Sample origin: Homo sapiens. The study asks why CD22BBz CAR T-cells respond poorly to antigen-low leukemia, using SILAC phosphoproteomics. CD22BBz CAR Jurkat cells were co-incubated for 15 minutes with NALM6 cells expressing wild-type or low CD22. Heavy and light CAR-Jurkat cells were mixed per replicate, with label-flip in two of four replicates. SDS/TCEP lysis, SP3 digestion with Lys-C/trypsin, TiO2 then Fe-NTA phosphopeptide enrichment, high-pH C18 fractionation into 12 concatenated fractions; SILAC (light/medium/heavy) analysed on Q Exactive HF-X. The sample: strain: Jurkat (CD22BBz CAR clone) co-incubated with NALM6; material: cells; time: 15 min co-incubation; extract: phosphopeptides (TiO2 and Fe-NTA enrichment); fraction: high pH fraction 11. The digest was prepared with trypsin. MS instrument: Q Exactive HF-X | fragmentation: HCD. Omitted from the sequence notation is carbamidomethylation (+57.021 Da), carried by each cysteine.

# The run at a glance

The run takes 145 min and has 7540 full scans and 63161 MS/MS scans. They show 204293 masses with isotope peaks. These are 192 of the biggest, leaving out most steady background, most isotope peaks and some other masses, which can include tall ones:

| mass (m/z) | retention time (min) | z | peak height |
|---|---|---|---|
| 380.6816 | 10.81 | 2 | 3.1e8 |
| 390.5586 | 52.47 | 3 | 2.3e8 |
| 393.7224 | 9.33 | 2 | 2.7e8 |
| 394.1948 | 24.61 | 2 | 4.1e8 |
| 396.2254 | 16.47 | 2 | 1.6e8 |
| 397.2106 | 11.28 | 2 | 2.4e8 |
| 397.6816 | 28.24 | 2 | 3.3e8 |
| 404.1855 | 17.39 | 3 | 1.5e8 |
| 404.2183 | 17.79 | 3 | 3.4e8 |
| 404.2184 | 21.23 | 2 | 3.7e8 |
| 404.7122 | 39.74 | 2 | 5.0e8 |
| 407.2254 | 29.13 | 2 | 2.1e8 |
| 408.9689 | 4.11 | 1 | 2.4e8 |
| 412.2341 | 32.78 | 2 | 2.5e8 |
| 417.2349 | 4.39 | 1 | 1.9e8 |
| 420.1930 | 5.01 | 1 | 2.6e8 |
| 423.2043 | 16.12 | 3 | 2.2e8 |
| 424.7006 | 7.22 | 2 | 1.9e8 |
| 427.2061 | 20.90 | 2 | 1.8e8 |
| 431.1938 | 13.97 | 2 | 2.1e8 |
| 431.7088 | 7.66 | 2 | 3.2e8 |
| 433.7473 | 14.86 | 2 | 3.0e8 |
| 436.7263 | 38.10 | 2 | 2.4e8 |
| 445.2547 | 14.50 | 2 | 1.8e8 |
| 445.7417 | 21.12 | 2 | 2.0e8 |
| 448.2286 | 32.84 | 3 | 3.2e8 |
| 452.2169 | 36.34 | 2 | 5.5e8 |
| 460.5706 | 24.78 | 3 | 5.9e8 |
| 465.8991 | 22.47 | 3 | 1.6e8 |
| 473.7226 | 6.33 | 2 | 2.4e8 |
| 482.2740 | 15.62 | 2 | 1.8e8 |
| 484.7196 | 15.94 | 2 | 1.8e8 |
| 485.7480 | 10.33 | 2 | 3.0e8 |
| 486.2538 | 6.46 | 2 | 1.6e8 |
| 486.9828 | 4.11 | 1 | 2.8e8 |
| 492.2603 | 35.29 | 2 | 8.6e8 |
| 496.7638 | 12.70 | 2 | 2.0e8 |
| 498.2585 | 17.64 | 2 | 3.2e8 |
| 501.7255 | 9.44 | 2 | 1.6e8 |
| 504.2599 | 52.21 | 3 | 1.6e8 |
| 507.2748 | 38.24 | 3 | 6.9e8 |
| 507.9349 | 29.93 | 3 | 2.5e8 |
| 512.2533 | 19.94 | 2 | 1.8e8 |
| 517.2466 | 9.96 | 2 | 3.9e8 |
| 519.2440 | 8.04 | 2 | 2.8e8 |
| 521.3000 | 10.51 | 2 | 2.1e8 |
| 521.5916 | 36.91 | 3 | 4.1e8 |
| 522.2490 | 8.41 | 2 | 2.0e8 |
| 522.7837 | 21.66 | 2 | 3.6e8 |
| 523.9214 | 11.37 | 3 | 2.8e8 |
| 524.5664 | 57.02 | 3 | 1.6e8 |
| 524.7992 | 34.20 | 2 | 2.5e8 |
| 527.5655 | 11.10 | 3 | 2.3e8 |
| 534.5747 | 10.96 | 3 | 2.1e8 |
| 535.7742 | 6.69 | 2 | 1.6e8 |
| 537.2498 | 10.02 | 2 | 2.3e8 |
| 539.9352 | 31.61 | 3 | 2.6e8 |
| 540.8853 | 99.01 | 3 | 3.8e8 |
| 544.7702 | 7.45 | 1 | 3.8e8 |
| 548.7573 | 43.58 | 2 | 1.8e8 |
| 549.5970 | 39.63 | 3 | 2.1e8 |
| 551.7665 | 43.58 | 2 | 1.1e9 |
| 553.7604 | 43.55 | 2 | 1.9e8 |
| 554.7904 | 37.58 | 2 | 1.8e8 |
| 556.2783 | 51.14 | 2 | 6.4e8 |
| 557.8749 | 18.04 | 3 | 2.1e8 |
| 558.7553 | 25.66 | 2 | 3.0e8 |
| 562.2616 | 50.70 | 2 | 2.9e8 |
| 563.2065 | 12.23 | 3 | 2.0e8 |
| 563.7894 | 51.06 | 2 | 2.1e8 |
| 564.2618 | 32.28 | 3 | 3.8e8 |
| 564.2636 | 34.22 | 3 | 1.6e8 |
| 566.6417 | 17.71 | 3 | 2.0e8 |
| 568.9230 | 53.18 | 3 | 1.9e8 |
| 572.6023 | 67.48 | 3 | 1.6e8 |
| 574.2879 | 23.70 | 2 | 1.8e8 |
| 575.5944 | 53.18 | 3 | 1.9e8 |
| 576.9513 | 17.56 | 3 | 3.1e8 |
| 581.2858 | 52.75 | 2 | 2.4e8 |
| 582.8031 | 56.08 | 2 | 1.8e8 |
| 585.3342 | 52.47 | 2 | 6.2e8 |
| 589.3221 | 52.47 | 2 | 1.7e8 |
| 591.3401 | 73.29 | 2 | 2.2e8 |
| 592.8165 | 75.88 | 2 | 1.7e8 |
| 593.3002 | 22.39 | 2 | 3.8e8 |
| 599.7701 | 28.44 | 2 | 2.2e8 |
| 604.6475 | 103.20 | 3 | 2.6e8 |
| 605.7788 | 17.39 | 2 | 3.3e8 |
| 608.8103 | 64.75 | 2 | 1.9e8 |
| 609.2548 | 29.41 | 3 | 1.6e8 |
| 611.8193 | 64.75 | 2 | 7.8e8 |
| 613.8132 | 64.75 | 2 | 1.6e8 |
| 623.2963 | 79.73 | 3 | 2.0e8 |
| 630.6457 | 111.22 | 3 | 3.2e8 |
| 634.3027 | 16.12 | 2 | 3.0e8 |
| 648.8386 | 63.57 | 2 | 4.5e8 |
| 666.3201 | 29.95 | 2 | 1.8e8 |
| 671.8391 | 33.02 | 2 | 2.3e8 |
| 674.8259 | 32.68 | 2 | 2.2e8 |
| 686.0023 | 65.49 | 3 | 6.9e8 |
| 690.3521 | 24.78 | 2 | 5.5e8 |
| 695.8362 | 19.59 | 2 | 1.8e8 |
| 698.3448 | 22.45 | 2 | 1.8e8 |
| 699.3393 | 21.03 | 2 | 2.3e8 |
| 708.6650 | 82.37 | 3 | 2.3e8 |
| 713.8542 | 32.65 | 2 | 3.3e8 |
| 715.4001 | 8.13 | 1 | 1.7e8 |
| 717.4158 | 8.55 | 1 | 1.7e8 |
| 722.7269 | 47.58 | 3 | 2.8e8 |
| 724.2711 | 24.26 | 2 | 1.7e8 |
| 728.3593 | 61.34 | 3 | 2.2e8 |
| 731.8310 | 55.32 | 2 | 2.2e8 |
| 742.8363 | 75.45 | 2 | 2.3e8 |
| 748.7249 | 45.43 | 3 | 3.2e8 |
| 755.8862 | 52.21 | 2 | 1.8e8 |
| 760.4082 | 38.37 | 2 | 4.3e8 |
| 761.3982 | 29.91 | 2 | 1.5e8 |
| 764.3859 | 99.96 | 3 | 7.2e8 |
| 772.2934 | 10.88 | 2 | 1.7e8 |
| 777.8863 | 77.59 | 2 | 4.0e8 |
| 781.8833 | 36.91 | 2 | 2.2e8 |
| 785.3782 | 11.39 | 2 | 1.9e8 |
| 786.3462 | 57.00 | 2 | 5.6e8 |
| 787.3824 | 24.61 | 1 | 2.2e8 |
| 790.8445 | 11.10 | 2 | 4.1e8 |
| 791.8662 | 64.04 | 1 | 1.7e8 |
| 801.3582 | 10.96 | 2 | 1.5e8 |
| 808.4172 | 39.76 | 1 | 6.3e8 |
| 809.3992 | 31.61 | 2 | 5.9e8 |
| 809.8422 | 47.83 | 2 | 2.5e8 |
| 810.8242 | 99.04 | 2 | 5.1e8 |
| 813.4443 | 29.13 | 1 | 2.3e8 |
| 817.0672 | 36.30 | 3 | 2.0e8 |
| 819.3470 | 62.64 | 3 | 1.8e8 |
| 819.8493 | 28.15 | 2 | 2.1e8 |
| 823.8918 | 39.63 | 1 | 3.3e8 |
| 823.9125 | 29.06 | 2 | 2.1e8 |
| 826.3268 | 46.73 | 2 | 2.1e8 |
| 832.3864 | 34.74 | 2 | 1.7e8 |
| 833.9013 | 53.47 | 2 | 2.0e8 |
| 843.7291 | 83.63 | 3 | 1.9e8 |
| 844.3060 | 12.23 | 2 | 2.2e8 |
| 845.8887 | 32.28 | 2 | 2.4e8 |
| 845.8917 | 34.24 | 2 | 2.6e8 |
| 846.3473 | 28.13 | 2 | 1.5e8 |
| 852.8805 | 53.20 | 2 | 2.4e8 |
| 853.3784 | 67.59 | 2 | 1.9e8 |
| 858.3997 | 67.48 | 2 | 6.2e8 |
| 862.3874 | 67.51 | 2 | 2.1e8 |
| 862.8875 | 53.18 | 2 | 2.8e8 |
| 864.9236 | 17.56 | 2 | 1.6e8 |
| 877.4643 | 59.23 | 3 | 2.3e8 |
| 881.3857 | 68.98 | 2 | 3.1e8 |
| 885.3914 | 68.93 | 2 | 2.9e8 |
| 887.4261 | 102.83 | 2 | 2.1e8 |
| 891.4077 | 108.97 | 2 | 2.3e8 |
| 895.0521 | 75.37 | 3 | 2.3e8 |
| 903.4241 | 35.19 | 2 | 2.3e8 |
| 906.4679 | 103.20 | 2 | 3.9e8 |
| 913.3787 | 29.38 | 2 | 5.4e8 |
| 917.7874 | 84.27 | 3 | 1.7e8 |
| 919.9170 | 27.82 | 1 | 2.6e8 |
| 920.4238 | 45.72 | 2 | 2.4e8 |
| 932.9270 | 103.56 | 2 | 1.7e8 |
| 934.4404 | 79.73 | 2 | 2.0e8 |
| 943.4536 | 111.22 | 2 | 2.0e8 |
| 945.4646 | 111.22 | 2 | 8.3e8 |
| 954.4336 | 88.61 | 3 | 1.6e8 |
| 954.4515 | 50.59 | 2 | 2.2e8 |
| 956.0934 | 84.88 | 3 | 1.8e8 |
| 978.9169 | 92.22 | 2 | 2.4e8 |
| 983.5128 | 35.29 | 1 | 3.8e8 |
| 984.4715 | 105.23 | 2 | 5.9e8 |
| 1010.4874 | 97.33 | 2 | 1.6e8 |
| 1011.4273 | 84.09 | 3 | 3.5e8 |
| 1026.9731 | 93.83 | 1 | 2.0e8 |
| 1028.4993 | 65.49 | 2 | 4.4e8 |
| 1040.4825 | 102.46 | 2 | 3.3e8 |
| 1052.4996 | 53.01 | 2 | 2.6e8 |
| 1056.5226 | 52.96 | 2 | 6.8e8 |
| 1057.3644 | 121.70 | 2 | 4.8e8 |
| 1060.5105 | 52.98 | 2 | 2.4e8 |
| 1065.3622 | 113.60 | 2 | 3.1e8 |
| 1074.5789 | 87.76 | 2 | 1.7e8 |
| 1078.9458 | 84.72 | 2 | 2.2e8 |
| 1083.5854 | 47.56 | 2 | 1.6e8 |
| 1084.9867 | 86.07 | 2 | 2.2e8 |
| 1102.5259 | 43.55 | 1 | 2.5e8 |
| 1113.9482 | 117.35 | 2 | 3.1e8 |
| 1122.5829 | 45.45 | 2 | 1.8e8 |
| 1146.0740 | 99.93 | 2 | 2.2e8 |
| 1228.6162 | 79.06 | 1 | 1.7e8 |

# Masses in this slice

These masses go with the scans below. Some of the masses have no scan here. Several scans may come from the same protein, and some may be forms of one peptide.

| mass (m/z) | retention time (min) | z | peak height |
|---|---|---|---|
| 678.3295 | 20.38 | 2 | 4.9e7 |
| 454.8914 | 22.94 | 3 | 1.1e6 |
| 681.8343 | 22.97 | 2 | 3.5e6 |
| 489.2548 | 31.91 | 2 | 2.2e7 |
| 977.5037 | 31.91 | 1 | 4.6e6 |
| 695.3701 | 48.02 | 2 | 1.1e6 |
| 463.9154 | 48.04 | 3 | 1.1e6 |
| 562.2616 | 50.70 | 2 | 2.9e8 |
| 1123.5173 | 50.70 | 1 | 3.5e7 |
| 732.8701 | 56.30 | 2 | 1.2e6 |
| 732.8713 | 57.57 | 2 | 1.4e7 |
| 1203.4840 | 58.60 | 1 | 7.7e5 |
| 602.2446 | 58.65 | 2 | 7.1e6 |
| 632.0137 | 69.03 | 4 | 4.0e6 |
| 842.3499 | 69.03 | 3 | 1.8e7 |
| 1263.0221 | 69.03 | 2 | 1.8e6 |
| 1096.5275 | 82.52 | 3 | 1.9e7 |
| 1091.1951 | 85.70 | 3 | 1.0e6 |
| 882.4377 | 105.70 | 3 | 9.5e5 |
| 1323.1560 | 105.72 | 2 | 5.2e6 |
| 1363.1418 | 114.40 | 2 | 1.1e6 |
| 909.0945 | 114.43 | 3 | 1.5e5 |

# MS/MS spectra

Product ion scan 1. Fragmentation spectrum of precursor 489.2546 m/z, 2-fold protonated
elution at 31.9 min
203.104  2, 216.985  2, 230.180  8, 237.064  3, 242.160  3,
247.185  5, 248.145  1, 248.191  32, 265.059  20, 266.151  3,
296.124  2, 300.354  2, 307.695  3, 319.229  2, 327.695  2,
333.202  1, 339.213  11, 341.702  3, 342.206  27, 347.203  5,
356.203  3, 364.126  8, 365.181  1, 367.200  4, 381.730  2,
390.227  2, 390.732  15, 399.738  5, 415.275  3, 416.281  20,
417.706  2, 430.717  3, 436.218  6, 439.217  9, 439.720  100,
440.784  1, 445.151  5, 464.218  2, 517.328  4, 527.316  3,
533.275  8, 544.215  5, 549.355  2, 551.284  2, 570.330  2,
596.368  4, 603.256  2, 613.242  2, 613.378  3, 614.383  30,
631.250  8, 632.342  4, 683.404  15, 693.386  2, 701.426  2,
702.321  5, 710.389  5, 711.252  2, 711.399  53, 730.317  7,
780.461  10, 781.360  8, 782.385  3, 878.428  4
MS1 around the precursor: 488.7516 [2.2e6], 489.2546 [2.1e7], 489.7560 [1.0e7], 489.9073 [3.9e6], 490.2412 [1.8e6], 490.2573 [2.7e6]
Candidates, best first:
* VPS(ph)PTPAPK(+4): 99%
Protein: Serine/arginine repetitive matrix protein 2 (SRRM2, Q9UQ35)
Identified fragments: y8²⁺ 439.720, y2 248.191, y6 614.383, y7-H3PO4²⁺ 342.206, PS(ph) internal 265.059, y4 416.281, y7-H3PO4 683.404, y8-H3PO4²⁺ 390.732, y8-H3PO4 780.461, PS(ph)PTPA internal 631.250, b3 364.126, y2-H2O 230.180, b7 730.317, b5-H2O 544.215, a7 702.321, y6-H2O 596.368, PTPA internal 367.200, y8 878.428, b7-H3PO4 632.342, y5 517.328, b3-H3PO4 266.151, y6²⁺ 307.695, PS(ph)-CO internal 237.064, y8-H2O²⁺ 430.717, y3 319.229

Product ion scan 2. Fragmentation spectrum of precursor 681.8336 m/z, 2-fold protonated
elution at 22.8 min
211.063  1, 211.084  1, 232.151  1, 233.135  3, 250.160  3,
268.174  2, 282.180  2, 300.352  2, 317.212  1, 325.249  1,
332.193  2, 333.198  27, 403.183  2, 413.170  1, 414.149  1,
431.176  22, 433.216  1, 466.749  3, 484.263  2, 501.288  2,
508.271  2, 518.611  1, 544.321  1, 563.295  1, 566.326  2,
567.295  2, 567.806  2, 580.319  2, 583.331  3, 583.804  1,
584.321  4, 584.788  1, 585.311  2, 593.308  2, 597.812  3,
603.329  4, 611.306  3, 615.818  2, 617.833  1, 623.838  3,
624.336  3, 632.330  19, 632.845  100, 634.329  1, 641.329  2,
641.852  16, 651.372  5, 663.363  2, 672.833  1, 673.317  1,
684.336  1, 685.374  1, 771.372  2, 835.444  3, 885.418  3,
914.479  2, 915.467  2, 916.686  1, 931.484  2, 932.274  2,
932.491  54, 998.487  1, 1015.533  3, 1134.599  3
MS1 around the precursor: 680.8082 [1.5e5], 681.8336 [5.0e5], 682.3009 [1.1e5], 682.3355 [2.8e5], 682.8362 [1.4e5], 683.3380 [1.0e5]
Candidates, best first:
* SR(+6)T(ph)PPSAPSQSR(+6): 70%
* anything else: 30%
Protein: Serine/arginine repetitive matrix protein 2 (SRRM2, Q9UQ35), if the peptide is right
Identified fragments: parent-H3PO4²⁺ 632.845, y9 932.491, b3-H3PO4 333.198, b3 431.176, y9²⁺ 466.749, y10-H3PO4 1015.533, b2 250.160, b2-NH3 233.135, y8 835.444, y10-H3PO4²⁺ 508.271, y5 580.319, y9-H2O 914.479, a3 403.183, y2 268.174, y9-NH3 915.467, b3-NH3 414.149, b2-H2O 232.151, parent-NH3²⁺ 673.317, b7-H3PO4 685.374, y5-NH3 563.295, y6-NH3 634.329, parent-H2O²⁺ 672.833, b3-H2O 413.170

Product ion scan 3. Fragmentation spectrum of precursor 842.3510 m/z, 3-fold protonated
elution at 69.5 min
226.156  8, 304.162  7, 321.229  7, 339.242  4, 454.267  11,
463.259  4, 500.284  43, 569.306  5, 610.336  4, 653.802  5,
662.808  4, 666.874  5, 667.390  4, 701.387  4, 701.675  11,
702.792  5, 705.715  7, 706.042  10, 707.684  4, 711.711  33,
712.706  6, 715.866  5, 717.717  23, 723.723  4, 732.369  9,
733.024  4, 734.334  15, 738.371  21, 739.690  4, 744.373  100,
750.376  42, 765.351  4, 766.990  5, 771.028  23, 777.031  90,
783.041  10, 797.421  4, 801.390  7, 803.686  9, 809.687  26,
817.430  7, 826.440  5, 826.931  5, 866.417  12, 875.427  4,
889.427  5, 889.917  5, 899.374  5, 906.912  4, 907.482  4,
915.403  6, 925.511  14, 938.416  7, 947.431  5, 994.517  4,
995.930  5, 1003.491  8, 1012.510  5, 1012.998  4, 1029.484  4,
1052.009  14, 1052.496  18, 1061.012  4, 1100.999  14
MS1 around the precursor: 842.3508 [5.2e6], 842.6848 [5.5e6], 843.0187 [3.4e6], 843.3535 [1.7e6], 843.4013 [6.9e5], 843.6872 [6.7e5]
Candidates, best first:
* KPIDSLRDS(ph)RS(ph)LS(ph)YS(ph)PVER: 85%
* anything else: 15%
Protein: Serine/arginine repetitive matrix protein 2 (SRRM2, Q9UQ35)
Identified fragments: y4 500.284, parent-H3PO4³⁺ 809.687, b8 925.511, b4 454.267, y6-H3PO4 732.369, b2 226.156, b3-H2O 321.229, y2 304.162, y7-H3PO4 899.374, y5-H3PO4 569.306, b12-H3PO4²⁺ 715.866, b3 339.242, b8²⁺ 463.259

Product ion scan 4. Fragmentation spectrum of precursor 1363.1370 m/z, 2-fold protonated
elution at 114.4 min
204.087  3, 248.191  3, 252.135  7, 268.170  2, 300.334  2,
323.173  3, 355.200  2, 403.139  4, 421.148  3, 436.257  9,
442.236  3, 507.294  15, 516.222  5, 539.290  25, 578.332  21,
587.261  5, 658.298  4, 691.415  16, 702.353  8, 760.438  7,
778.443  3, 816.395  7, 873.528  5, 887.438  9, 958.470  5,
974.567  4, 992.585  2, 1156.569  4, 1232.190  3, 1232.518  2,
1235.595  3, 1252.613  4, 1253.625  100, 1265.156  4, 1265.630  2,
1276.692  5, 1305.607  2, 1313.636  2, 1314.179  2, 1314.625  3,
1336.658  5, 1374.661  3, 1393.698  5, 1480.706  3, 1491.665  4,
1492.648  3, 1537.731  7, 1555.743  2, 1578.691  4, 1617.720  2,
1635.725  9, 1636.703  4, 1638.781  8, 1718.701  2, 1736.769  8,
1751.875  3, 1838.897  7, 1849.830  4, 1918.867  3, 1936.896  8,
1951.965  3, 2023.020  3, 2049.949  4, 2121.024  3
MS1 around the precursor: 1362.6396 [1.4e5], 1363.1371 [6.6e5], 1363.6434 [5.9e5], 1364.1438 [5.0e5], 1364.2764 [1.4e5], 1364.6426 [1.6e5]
Candidates, best first:
* T(ph)PAALAALSLTGSGT(ph)PPTAANYPSSSR(+6): 99%
Protein: Serine/arginine repetitive matrix protein 2 (SRRM2, Q9UQ35)
Identified fragments: y12 1253.625, y5 539.290, b7-H3PO4 578.332, b8-H3PO4 691.415, b6-H3PO4 507.294, y16 1635.725, y8 887.438, b5-H3PO4 436.257, y6 702.353, y19 1936.896, y17 1736.769, y17-H3PO4 1638.781, y19-H3PO4 1838.897, b3-H3PO4 252.135, y7 816.395, y16-H3PO4 1537.731, y14-H3PO4 1393.698, y9 958.470, y13-H3PO4 1336.658, b6-H2O 587.261, b5-H2O 516.222, y15 1578.691, y11 1156.569, y18 1849.830, b7-H2O 658.298, y14 1491.665, b4-H2O 403.139, y20 2049.949, b9-H3PO4 778.443, b4-H3PO4 323.173, y20-H3PO4 1951.965, y12-H2O 1235.595, b15-H3PO4 1374.661, y15-H3PO4 1480.706, y21-H3PO4 2023.020, y18-H3PO4 1751.875, y21 2121.024, y4 442.236, b4 421.148, y19-H2O 1918.867, y2 268.170, b11-H3PO4 992.585, y16-H2O 1617.720, y3 355.200

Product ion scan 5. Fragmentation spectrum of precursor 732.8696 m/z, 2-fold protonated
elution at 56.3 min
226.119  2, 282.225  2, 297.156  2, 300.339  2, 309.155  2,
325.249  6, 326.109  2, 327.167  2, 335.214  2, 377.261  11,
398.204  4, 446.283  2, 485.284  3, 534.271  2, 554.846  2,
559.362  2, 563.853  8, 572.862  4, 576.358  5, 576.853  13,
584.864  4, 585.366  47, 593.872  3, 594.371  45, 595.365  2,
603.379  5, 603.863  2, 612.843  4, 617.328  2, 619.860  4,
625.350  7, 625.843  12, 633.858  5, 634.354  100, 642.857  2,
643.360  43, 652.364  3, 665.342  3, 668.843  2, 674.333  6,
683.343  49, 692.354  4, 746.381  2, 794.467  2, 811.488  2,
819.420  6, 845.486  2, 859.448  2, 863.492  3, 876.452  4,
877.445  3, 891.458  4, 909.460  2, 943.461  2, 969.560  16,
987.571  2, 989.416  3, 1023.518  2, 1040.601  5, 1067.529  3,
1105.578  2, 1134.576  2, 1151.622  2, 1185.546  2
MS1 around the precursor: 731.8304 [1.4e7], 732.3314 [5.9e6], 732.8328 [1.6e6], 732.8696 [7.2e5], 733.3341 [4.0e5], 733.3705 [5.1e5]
Candidates, best first: not identified

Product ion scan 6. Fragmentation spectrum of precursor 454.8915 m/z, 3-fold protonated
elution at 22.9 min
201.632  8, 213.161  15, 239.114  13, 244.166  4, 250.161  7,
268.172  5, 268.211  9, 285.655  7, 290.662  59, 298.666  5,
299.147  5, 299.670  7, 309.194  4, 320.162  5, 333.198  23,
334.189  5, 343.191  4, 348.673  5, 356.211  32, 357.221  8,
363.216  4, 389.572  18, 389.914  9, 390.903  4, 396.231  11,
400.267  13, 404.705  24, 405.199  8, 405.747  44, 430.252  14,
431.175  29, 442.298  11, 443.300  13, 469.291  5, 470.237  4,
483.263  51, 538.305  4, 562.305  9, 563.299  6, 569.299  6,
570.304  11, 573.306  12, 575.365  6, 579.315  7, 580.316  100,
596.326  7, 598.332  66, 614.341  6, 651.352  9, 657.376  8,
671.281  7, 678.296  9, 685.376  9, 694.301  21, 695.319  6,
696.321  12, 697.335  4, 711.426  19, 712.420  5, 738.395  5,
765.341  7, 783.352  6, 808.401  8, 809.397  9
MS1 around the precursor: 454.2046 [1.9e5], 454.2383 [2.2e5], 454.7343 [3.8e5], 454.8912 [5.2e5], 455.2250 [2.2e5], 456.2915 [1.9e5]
Candidates, best first:
* SR(+6)T(ph)PPSAPSQSR(+6): 85%
* S(ph)R(+6)TPPSAPSQSR(+6): 15%
The site of the modification is ambiguous.
Protein: Serine/arginine repetitive matrix protein 2 (SRRM2, Q9UQ35)
Identified fragments, taking the likeliest candidate: y5 580.316, y5²⁺ 290.662, y4 483.263, b3 431.175, b3-H3PO4 333.198, b6-H2O 694.301, b4-H3PO4 430.252, y3 396.231, b7-H3PO4 685.376, y6 651.352, y5-H2O 562.305, b7-H2O 765.341, b2 250.161, b7 783.352, b6-H3PO4 614.341, y2 268.172, b7-H3PO4²⁺ 343.191

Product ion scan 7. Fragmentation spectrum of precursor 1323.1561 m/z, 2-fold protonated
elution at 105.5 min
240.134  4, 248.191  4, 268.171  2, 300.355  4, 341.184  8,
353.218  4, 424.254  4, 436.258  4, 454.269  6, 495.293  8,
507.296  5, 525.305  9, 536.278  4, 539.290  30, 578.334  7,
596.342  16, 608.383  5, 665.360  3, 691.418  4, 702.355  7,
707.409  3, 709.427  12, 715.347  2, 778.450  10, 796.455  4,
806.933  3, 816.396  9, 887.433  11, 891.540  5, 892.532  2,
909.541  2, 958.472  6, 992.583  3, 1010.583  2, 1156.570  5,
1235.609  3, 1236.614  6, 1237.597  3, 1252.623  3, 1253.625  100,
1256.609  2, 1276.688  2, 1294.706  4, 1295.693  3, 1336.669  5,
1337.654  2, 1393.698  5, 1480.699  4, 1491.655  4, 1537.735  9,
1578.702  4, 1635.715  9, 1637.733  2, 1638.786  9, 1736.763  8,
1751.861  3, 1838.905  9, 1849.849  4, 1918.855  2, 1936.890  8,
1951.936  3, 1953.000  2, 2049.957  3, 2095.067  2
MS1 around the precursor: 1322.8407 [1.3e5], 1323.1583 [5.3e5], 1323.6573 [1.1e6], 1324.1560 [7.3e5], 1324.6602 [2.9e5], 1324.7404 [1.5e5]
Against scan 4, the neutral mass is about 79.96 Da lighter. Recurring here: scan 4's y12, y14, y15, y16, y17, y18, y19 and y20. Shifted by that mass: that scan's b4 to 341.184.
Candidates, best first:
* TPAALAALSLTGSGT(ph)PPTAANYPSSSR(+6): 98%
Protein: Serine/arginine repetitive matrix protein 2 (SRRM2, Q9UQ35)
Identified fragments: y12 1253.625, y5 539.290, b7 596.342, b8 709.427, y8 887.433, b9-H2O 778.450, y7 816.396, b6 525.305, y16-H3PO4 1537.735, y17-H3PO4 1638.786, y19-H3PO4 1838.905, y16 1635.715, y19 1936.890, y17 1736.763, PAALAA internal 495.293, b4 341.184, y6 702.355, b7-H2O 578.334, b5 454.269, y9 958.472, b6-H2O 507.296, b10-H2O 891.540, y13-H3PO4 1336.669, y11 1156.570, y14-H3PO4 1393.698, y15 1578.702, b8-H2O 691.418, b5-H2O 436.258, b15-H3PO4 1294.706, PAAL internal 353.218, PAA internal 240.134, y18 1849.849, b9 796.455, PAALA internal 424.254, y14 1491.655, b11-H2O 992.583, y12-H2O 1235.609, y18-H3PO4 1751.861, y20 2049.957, y19-H2O 1918.855, y2 268.171, b10 909.541, b11 1010.583

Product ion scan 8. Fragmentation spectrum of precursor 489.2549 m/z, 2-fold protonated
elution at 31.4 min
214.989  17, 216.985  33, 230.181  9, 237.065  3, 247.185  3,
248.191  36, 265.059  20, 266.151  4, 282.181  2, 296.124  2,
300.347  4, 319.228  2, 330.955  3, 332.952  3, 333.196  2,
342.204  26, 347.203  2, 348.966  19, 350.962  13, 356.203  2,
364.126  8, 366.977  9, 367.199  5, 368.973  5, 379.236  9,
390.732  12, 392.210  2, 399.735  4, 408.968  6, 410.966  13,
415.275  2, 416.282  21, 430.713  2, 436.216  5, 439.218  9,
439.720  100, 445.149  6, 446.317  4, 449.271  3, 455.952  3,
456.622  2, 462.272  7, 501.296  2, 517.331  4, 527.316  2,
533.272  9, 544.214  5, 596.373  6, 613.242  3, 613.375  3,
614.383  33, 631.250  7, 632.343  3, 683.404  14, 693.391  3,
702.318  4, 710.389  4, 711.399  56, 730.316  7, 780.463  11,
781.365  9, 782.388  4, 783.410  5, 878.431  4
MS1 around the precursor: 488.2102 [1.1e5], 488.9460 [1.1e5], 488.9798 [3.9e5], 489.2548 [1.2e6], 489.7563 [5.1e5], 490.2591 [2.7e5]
Same precursor as scan 1 and at about the same time. Recurring here: that scan's b7, y2, y3, y4, y5, y6, y8 and y8²⁺.
Candidates, best first:
* VPS(ph)PTPAPK(+4): 99%
Protein: Serine/arginine repetitive matrix protein 2 (SRRM2, Q9UQ35)
Identified fragments: y8²⁺ 439.720, y2 248.191, y6 614.383, y7-H3PO4²⁺ 342.204, y4 416.282, PS(ph) internal 265.059, y7-H3PO4 683.404, y8-H3PO4²⁺ 390.732, y8-H3PO4 780.463, y2-H2O 230.181, b3 364.126, b7 730.316, PS(ph)PTPA internal 631.250, y6-H2O 596.373, b5-H2O 544.214, PTPA internal 367.199, y8 878.431, a7 702.318, b3-H3PO4 266.151, y5 517.331, b7-H3PO4 632.343, PS(ph)-CO internal 237.065, y8-H2O²⁺ 430.713, y3 319.228

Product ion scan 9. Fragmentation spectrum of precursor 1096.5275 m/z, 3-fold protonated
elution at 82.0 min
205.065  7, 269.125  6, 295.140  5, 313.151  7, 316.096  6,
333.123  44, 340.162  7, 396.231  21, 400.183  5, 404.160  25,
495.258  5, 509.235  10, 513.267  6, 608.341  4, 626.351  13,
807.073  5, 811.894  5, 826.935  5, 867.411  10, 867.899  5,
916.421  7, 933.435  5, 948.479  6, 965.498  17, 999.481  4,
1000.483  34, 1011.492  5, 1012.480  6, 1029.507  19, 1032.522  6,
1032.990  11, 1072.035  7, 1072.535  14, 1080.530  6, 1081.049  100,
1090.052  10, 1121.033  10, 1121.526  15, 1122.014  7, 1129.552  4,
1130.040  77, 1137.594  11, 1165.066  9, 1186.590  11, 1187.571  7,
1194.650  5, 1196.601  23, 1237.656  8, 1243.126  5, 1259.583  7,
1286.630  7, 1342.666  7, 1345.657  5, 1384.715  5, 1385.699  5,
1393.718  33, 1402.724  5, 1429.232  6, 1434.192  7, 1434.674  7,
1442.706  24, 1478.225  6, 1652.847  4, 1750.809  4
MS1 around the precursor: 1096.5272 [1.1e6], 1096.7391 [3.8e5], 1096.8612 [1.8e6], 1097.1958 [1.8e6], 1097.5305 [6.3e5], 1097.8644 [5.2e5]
Candidates, best first:
* M(ox)GQAPSQSLLPPAQDQPR(+6)S(ph)PVPSAFSDQSR(+6): 99%
Protein: Serine/arginine repetitive matrix protein 2 (SRRM2, Q9UQ35)
Identified fragments: y20-H3PO4²⁺ 1081.049, y20²⁺ 1130.040, b3 333.123, y9 1000.483, y26-H3PO4²⁺ 1393.718, b4 404.160, y26²⁺ 1442.706, y11 1196.601, y3 396.231, b10 1029.507, y20-NH3²⁺ 1121.526, PSQSLL internal 626.351, y21-H3PO4²⁺ 1137.594, y21²⁺ 1186.590, y18²⁺ 1032.990, PPAQD internal 509.235, y15-NH3²⁺ 867.411, y20-H2O²⁺ 1121.033, y23-H3PO4²⁺ 1237.656, y23²⁺ 1286.630, y26-NH3²⁺ 1434.192, b4-CH4SO 340.162, b2 205.065, PSQ internal 313.151, b9 916.421, PSQSL internal 513.267, b3-CH4SO 269.125, y17-H3PO4²⁺ 948.479, b3-NH3 316.096, y27²⁺ 1478.225, b10-NH3 1012.480, y19-H3PO4²⁺ 1032.522, y27-H3PO4²⁺ 1429.232, y22²⁺ 1243.126, y15-H3PO4²⁺ 826.935, PSQ-H2O internal 295.140, b25²⁺ 1345.657, b10-H2O 1011.492, y16²⁺ 933.435, y14²⁺ 811.894, PSQS internal 400.183, y15-H3PO4 1652.847

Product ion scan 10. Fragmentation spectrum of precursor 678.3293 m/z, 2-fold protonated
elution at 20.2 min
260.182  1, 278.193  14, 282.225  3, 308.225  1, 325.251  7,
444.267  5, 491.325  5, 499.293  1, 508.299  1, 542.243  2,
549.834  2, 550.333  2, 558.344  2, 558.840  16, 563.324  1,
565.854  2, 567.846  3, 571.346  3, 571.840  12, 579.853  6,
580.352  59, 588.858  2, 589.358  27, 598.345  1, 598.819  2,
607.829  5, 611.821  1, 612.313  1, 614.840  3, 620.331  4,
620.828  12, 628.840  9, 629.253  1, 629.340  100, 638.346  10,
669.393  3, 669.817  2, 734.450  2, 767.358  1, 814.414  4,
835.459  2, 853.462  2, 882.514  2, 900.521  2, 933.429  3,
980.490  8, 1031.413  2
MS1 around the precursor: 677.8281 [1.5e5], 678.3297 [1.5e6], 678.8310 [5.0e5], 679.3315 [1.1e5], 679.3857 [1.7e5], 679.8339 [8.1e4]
Candidates, best first:
* R(+6)R(+6)PS(ph)PQPS(ph)PR(+6): 65%
* anything else: 35%
Protein: Serine/arginine repetitive matrix protein 2 (SRRM2, Q9UQ35), if the peptide is right
Identified fragments: parent-H3PO4²⁺ 629.340, y2 278.193, b8-H3PO4 980.490, b2 325.251, y4-H3PO4 444.267, b4-H3PO4 491.325, b6 814.414, y8-H3PO4 933.429, parent-NH3²⁺ 669.817, y8 1031.413, y4 542.243, y2-H2O 260.182, y6 767.358, b2-NH3 308.225

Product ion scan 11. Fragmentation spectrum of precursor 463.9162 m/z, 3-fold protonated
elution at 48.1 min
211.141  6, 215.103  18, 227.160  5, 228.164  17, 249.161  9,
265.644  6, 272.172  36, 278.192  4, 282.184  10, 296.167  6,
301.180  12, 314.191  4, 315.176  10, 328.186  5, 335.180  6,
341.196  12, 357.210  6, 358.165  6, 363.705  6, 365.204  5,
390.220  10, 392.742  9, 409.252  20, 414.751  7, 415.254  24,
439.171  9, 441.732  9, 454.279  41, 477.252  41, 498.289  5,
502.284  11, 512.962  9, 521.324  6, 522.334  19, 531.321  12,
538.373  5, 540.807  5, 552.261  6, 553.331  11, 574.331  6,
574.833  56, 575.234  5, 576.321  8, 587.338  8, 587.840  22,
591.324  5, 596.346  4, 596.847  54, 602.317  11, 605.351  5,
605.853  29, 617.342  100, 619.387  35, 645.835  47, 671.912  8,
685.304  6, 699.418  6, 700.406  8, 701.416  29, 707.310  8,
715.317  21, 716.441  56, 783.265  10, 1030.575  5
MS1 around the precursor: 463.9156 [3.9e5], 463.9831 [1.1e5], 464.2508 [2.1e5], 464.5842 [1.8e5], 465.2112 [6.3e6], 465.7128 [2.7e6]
Candidates, best first:
* VSGR(+6)TS(ph)PPLLDR(+6): 90%
* VSGR(+6)T(ph)SPPLLDR(+6): 10%
The site of the modification is ambiguous.
Protein: Serine/arginine repetitive matrix protein 2 (SRRM2, Q9UQ35)
Identified fragments, taking the likeliest candidate: y6 716.441, y11-H3PO4²⁺ 596.847, y11²⁺ 645.835, y5 619.387, y3 409.252, y4 522.334, y10-H3PO4²⁺ 553.331, y10²⁺ 602.317, b6-H3PO4 576.321, y2 296.167, y6-NH3 699.418

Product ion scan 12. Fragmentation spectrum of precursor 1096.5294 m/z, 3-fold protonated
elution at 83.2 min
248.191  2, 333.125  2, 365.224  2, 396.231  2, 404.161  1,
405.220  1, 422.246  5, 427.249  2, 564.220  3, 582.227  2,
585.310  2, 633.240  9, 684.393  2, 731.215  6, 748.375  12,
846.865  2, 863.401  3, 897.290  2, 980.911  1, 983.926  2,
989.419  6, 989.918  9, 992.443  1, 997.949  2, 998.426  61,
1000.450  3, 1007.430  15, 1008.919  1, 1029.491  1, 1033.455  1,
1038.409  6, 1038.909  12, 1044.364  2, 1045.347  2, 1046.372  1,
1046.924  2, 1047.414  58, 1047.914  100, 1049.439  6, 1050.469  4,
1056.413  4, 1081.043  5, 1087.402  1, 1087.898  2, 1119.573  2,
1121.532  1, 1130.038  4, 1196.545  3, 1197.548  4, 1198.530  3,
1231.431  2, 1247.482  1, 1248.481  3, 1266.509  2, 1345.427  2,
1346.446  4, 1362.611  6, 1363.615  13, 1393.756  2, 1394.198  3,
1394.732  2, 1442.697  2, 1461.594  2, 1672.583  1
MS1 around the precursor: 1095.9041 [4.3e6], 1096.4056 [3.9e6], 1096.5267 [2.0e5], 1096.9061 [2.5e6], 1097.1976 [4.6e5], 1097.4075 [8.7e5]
Candidates, best first:
* M(ox)GQAPSQSLLPPAQDQPR(+6)SPVPSAFS(ph)DQSR(+6): 25%
* M(ox)GQAPSQSLLPPAQDQPR(+6)S(ph)PVPSAFSDQSR(+6): 15%
* M(ox)GQAPSQSLLPPAQDQPR(+6)SPVPS(ph)AFSDQSR(+6): 15%
* anything else: 45%
The site of the modification is ambiguous.
Protein: Serine/arginine repetitive matrix protein 2 (SRRM2, Q9UQ35), if the peptide is right
Identified fragments, taking the likeliest candidate: y12 1363.615, y20-H3PO4²⁺ 1081.043, y20²⁺ 1130.038, y25²⁺ 1394.198, b3 333.125, y26²⁺ 1442.697, y3 396.231, b10 1029.491, b4 404.161, y20-NH3²⁺ 1121.532

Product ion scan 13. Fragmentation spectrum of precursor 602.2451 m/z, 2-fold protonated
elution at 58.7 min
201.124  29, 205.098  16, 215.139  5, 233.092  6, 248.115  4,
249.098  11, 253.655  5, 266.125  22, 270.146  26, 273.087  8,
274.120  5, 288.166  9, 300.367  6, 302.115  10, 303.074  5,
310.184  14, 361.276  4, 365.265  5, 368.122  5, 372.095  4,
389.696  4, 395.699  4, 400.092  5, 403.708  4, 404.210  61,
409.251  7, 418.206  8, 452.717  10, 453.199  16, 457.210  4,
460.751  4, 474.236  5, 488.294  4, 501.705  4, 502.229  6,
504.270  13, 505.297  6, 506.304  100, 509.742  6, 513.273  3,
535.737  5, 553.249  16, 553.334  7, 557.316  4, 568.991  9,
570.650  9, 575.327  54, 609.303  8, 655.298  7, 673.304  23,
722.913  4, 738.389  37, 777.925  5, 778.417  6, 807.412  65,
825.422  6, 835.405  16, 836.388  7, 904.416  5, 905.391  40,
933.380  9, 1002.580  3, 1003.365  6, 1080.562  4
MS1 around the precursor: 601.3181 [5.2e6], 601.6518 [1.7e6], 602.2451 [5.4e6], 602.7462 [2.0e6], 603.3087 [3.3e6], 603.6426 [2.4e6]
Candidates, best first:
* SLS(ph)YS(ph)PVER(+6): 99%
Protein: Serine/arginine repetitive matrix protein 2 (SRRM2, Q9UQ35)
Identified fragments: y4 506.304, y5-H3PO4 575.327, y7-H3PO4 905.391, y6-H3PO4 738.389, b2 201.124, b3-H3PO4 270.146, y5 673.304, y7-H3PO4²⁺ 453.199, y2 310.184, y5-H3PO4²⁺ 288.166, y5-H2O 655.298, y3 409.251, y7 1003.365, y8-H3PO4²⁺ 509.742, b3 368.122, y4²⁺ 253.655, y4-H2O 488.294

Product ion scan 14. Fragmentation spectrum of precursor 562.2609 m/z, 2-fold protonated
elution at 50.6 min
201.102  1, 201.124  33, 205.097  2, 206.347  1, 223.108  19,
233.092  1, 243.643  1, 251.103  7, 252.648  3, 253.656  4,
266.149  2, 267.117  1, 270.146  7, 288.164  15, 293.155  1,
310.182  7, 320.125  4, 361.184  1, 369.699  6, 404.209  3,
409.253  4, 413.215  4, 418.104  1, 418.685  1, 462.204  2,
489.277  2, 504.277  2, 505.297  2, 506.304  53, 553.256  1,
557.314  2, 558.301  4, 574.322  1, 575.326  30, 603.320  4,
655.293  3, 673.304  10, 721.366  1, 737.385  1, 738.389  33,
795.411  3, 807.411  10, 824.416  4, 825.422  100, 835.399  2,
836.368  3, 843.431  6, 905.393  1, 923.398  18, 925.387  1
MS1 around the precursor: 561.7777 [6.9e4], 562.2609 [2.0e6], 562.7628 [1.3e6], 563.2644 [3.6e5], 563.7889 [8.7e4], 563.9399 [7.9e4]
Against scan 13, this peptide measures about 79.97 Da lighter. Recurring here: that scan's b2, y2, y3, y4, y4²⁺ and y5. Shifted by that mass: that scan's y7 to 923.398.
Candidates, best first:
* SLSYS(ph)PVER(+6): 99%
Protein: Serine/arginine repetitive matrix protein 2 (SRRM2, Q9UQ35)
Identified fragments: y7-H3PO4 825.422, y4 506.304, y6-H3PO4 738.389, b2 201.124, y5-H3PO4 575.326, SY-CO internal 223.108, y7 923.398, y5-H3PO4²⁺ 288.164, y5 673.304, b3-H2O 270.146, SY internal 251.103, y2 310.182, y6-H3PO4²⁺ 369.699, y4²⁺ 253.656, y3 409.253, y7-H3PO4²⁺ 413.215, y6 836.368, y5-H2O 655.293, y4-NH3 489.277, y7²⁺ 462.204, SY-H2O internal 233.092, SYS(ph) internal 418.104, y7-H2O 905.393, parent-H2O²⁺ 553.256, y6²⁺ 418.685, y2-NH3 293.155

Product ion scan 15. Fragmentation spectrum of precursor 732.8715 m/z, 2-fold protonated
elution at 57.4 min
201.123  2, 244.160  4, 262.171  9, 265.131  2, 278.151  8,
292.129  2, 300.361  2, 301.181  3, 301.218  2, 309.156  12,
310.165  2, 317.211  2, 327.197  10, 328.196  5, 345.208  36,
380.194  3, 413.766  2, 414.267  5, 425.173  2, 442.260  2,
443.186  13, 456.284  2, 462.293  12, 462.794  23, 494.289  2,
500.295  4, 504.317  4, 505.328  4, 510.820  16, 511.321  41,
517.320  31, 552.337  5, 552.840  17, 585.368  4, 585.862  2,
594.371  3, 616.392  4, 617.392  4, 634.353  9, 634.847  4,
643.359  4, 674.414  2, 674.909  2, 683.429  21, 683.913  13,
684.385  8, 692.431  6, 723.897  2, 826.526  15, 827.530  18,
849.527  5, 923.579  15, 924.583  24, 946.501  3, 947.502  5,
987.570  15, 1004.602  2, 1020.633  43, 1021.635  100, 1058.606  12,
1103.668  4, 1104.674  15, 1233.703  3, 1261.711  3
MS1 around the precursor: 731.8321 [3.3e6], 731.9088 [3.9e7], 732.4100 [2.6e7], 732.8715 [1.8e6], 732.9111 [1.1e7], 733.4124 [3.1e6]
Candidates, best first: none found

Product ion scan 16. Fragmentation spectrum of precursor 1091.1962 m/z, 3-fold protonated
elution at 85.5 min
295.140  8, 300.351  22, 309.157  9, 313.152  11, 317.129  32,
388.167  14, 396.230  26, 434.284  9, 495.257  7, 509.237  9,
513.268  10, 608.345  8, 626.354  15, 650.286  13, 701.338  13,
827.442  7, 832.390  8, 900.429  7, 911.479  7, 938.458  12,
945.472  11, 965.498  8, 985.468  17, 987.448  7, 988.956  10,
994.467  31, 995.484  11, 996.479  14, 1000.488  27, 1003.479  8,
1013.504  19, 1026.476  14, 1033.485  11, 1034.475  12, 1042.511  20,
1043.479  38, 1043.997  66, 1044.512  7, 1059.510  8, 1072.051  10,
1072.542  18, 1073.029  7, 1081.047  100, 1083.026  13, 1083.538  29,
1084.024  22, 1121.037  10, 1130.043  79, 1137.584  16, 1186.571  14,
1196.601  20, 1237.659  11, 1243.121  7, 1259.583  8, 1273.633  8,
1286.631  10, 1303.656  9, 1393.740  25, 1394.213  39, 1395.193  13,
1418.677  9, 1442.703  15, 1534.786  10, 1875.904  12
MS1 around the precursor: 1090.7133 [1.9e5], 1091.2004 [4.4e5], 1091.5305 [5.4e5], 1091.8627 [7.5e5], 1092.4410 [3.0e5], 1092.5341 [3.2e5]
Against scan 9, this peptide measures about 15.99 Da lighter. Recurring here: that scan's y3, y9, y11, y20²⁺, y21²⁺, y22²⁺, y23²⁺ and y26²⁺. Moved by the same mass: that scan's b3 to 317.129, b4 to 388.167, b9 to 900.429, b10 to 1013.504.
Candidates, best first:
* MGQAPSQSLLPPAQDQPR(+6)S(ph)PVPSAFSDQSR(+6): 90%
Protein: Serine/arginine repetitive matrix protein 2 (SRRM2, Q9UQ35)
Identified fragments: y20-H3PO4²⁺ 1081.047, y20²⁺ 1130.043, b3 317.129, y9 1000.488, y3 396.230, y26-H3PO4²⁺ 1393.740, y11 1196.601, b10 1013.504, y21-H3PO4²⁺ 1137.584, y26²⁺ 1442.703, PSQSLL internal 626.354, b4 388.167, b10-NH3 996.479, y21²⁺ 1186.571, y23-H3PO4²⁺ 1237.659, PSQ internal 313.152, b10-H2O 995.484, PSQSL internal 513.268, y23²⁺ 1286.631, y17-NH3²⁺ 988.956, y20-H2O²⁺ 1121.037, PPAQD internal 509.237, PSQ-H2O internal 295.140, y22²⁺ 1243.121, b9 900.429

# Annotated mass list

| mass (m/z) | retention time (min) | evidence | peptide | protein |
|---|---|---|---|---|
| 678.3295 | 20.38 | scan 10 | R(+6)R(+6)PS(ph)PQPS(ph)PR(+6) (uncertain) | SRRM2, if the peptide is right |
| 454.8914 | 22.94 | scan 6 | SR(+6)T(ph)PPSAPSQSR(+6) (site uncertain) | SRRM2 |
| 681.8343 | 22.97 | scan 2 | SR(+6)T(ph)PPSAPSQSR(+6) (uncertain) | SRRM2, if the peptide is right |
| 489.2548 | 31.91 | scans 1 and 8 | VPS(ph)PTPAPK(+4) | SRRM2 |
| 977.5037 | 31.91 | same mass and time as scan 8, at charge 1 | VPS(ph)PTPAPK(+4) | SRRM2 |
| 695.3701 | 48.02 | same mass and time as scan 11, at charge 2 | VSGR(+6)TS(ph)PPLLDR(+6) (site uncertain) | SRRM2 |
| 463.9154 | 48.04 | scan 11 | VSGR(+6)TS(ph)PPLLDR(+6) (site uncertain) | SRRM2 |
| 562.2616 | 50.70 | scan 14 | SLSYS(ph)PVER(+6) | SRRM2 |
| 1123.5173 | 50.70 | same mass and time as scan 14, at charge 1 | SLSYS(ph)PVER(+6) | SRRM2 |
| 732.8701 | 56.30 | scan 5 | no label | - |
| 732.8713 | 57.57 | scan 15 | no label | - |
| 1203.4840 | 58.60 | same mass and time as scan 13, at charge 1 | SLS(ph)YS(ph)PVER(+6) | SRRM2 |
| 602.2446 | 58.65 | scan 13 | SLS(ph)YS(ph)PVER(+6) | SRRM2 |
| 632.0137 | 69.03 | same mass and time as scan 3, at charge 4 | KPIDSLRDS(ph)RS(ph)LS(ph)YS(ph)PVER | SRRM2 |
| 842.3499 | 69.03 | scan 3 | KPIDSLRDS(ph)RS(ph)LS(ph)YS(ph)PVER | SRRM2 |
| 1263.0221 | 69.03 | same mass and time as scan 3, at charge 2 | KPIDSLRDS(ph)RS(ph)LS(ph)YS(ph)PVER | SRRM2 |
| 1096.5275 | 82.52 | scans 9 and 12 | M(ox)GQAPSQSLLPPAQDQPR(+6)S(ph)PVPSAFSDQSR(+6) | SRRM2 |
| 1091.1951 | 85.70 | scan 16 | MGQAPSQSLLPPAQDQPR(+6)S(ph)PVPSAFSDQSR(+6) | SRRM2 |
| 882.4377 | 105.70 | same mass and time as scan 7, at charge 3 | TPAALAALSLTGSGT(ph)PPTAANYPSSSR(+6) | SRRM2 |
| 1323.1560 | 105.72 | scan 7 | TPAALAALSLTGSGT(ph)PPTAANYPSSSR(+6) | SRRM2 |
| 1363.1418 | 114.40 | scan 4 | T(ph)PAALAALSLTGSGT(ph)PPTAANYPSSSR(+6) | SRRM2 |
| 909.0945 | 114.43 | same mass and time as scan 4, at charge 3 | T(ph)PAALAALSLTGSGT(ph)PPTAANYPSSSR(+6) | SRRM2 |

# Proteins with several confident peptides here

- Scans 1, 3, 4, 6, 7, 8, 9, 11, 13, 14 and 16: 7 peptides of Serine/arginine repetitive matrix protein 2 (SRRM2, Q9UQ35). These scans cover residues 2302-2328, 2393-2404, 2407-2418, 2431-2460, 2579-2587 and 2680-2698 of its 2752 residues. Scans 2, 10 and 12 may belong here too.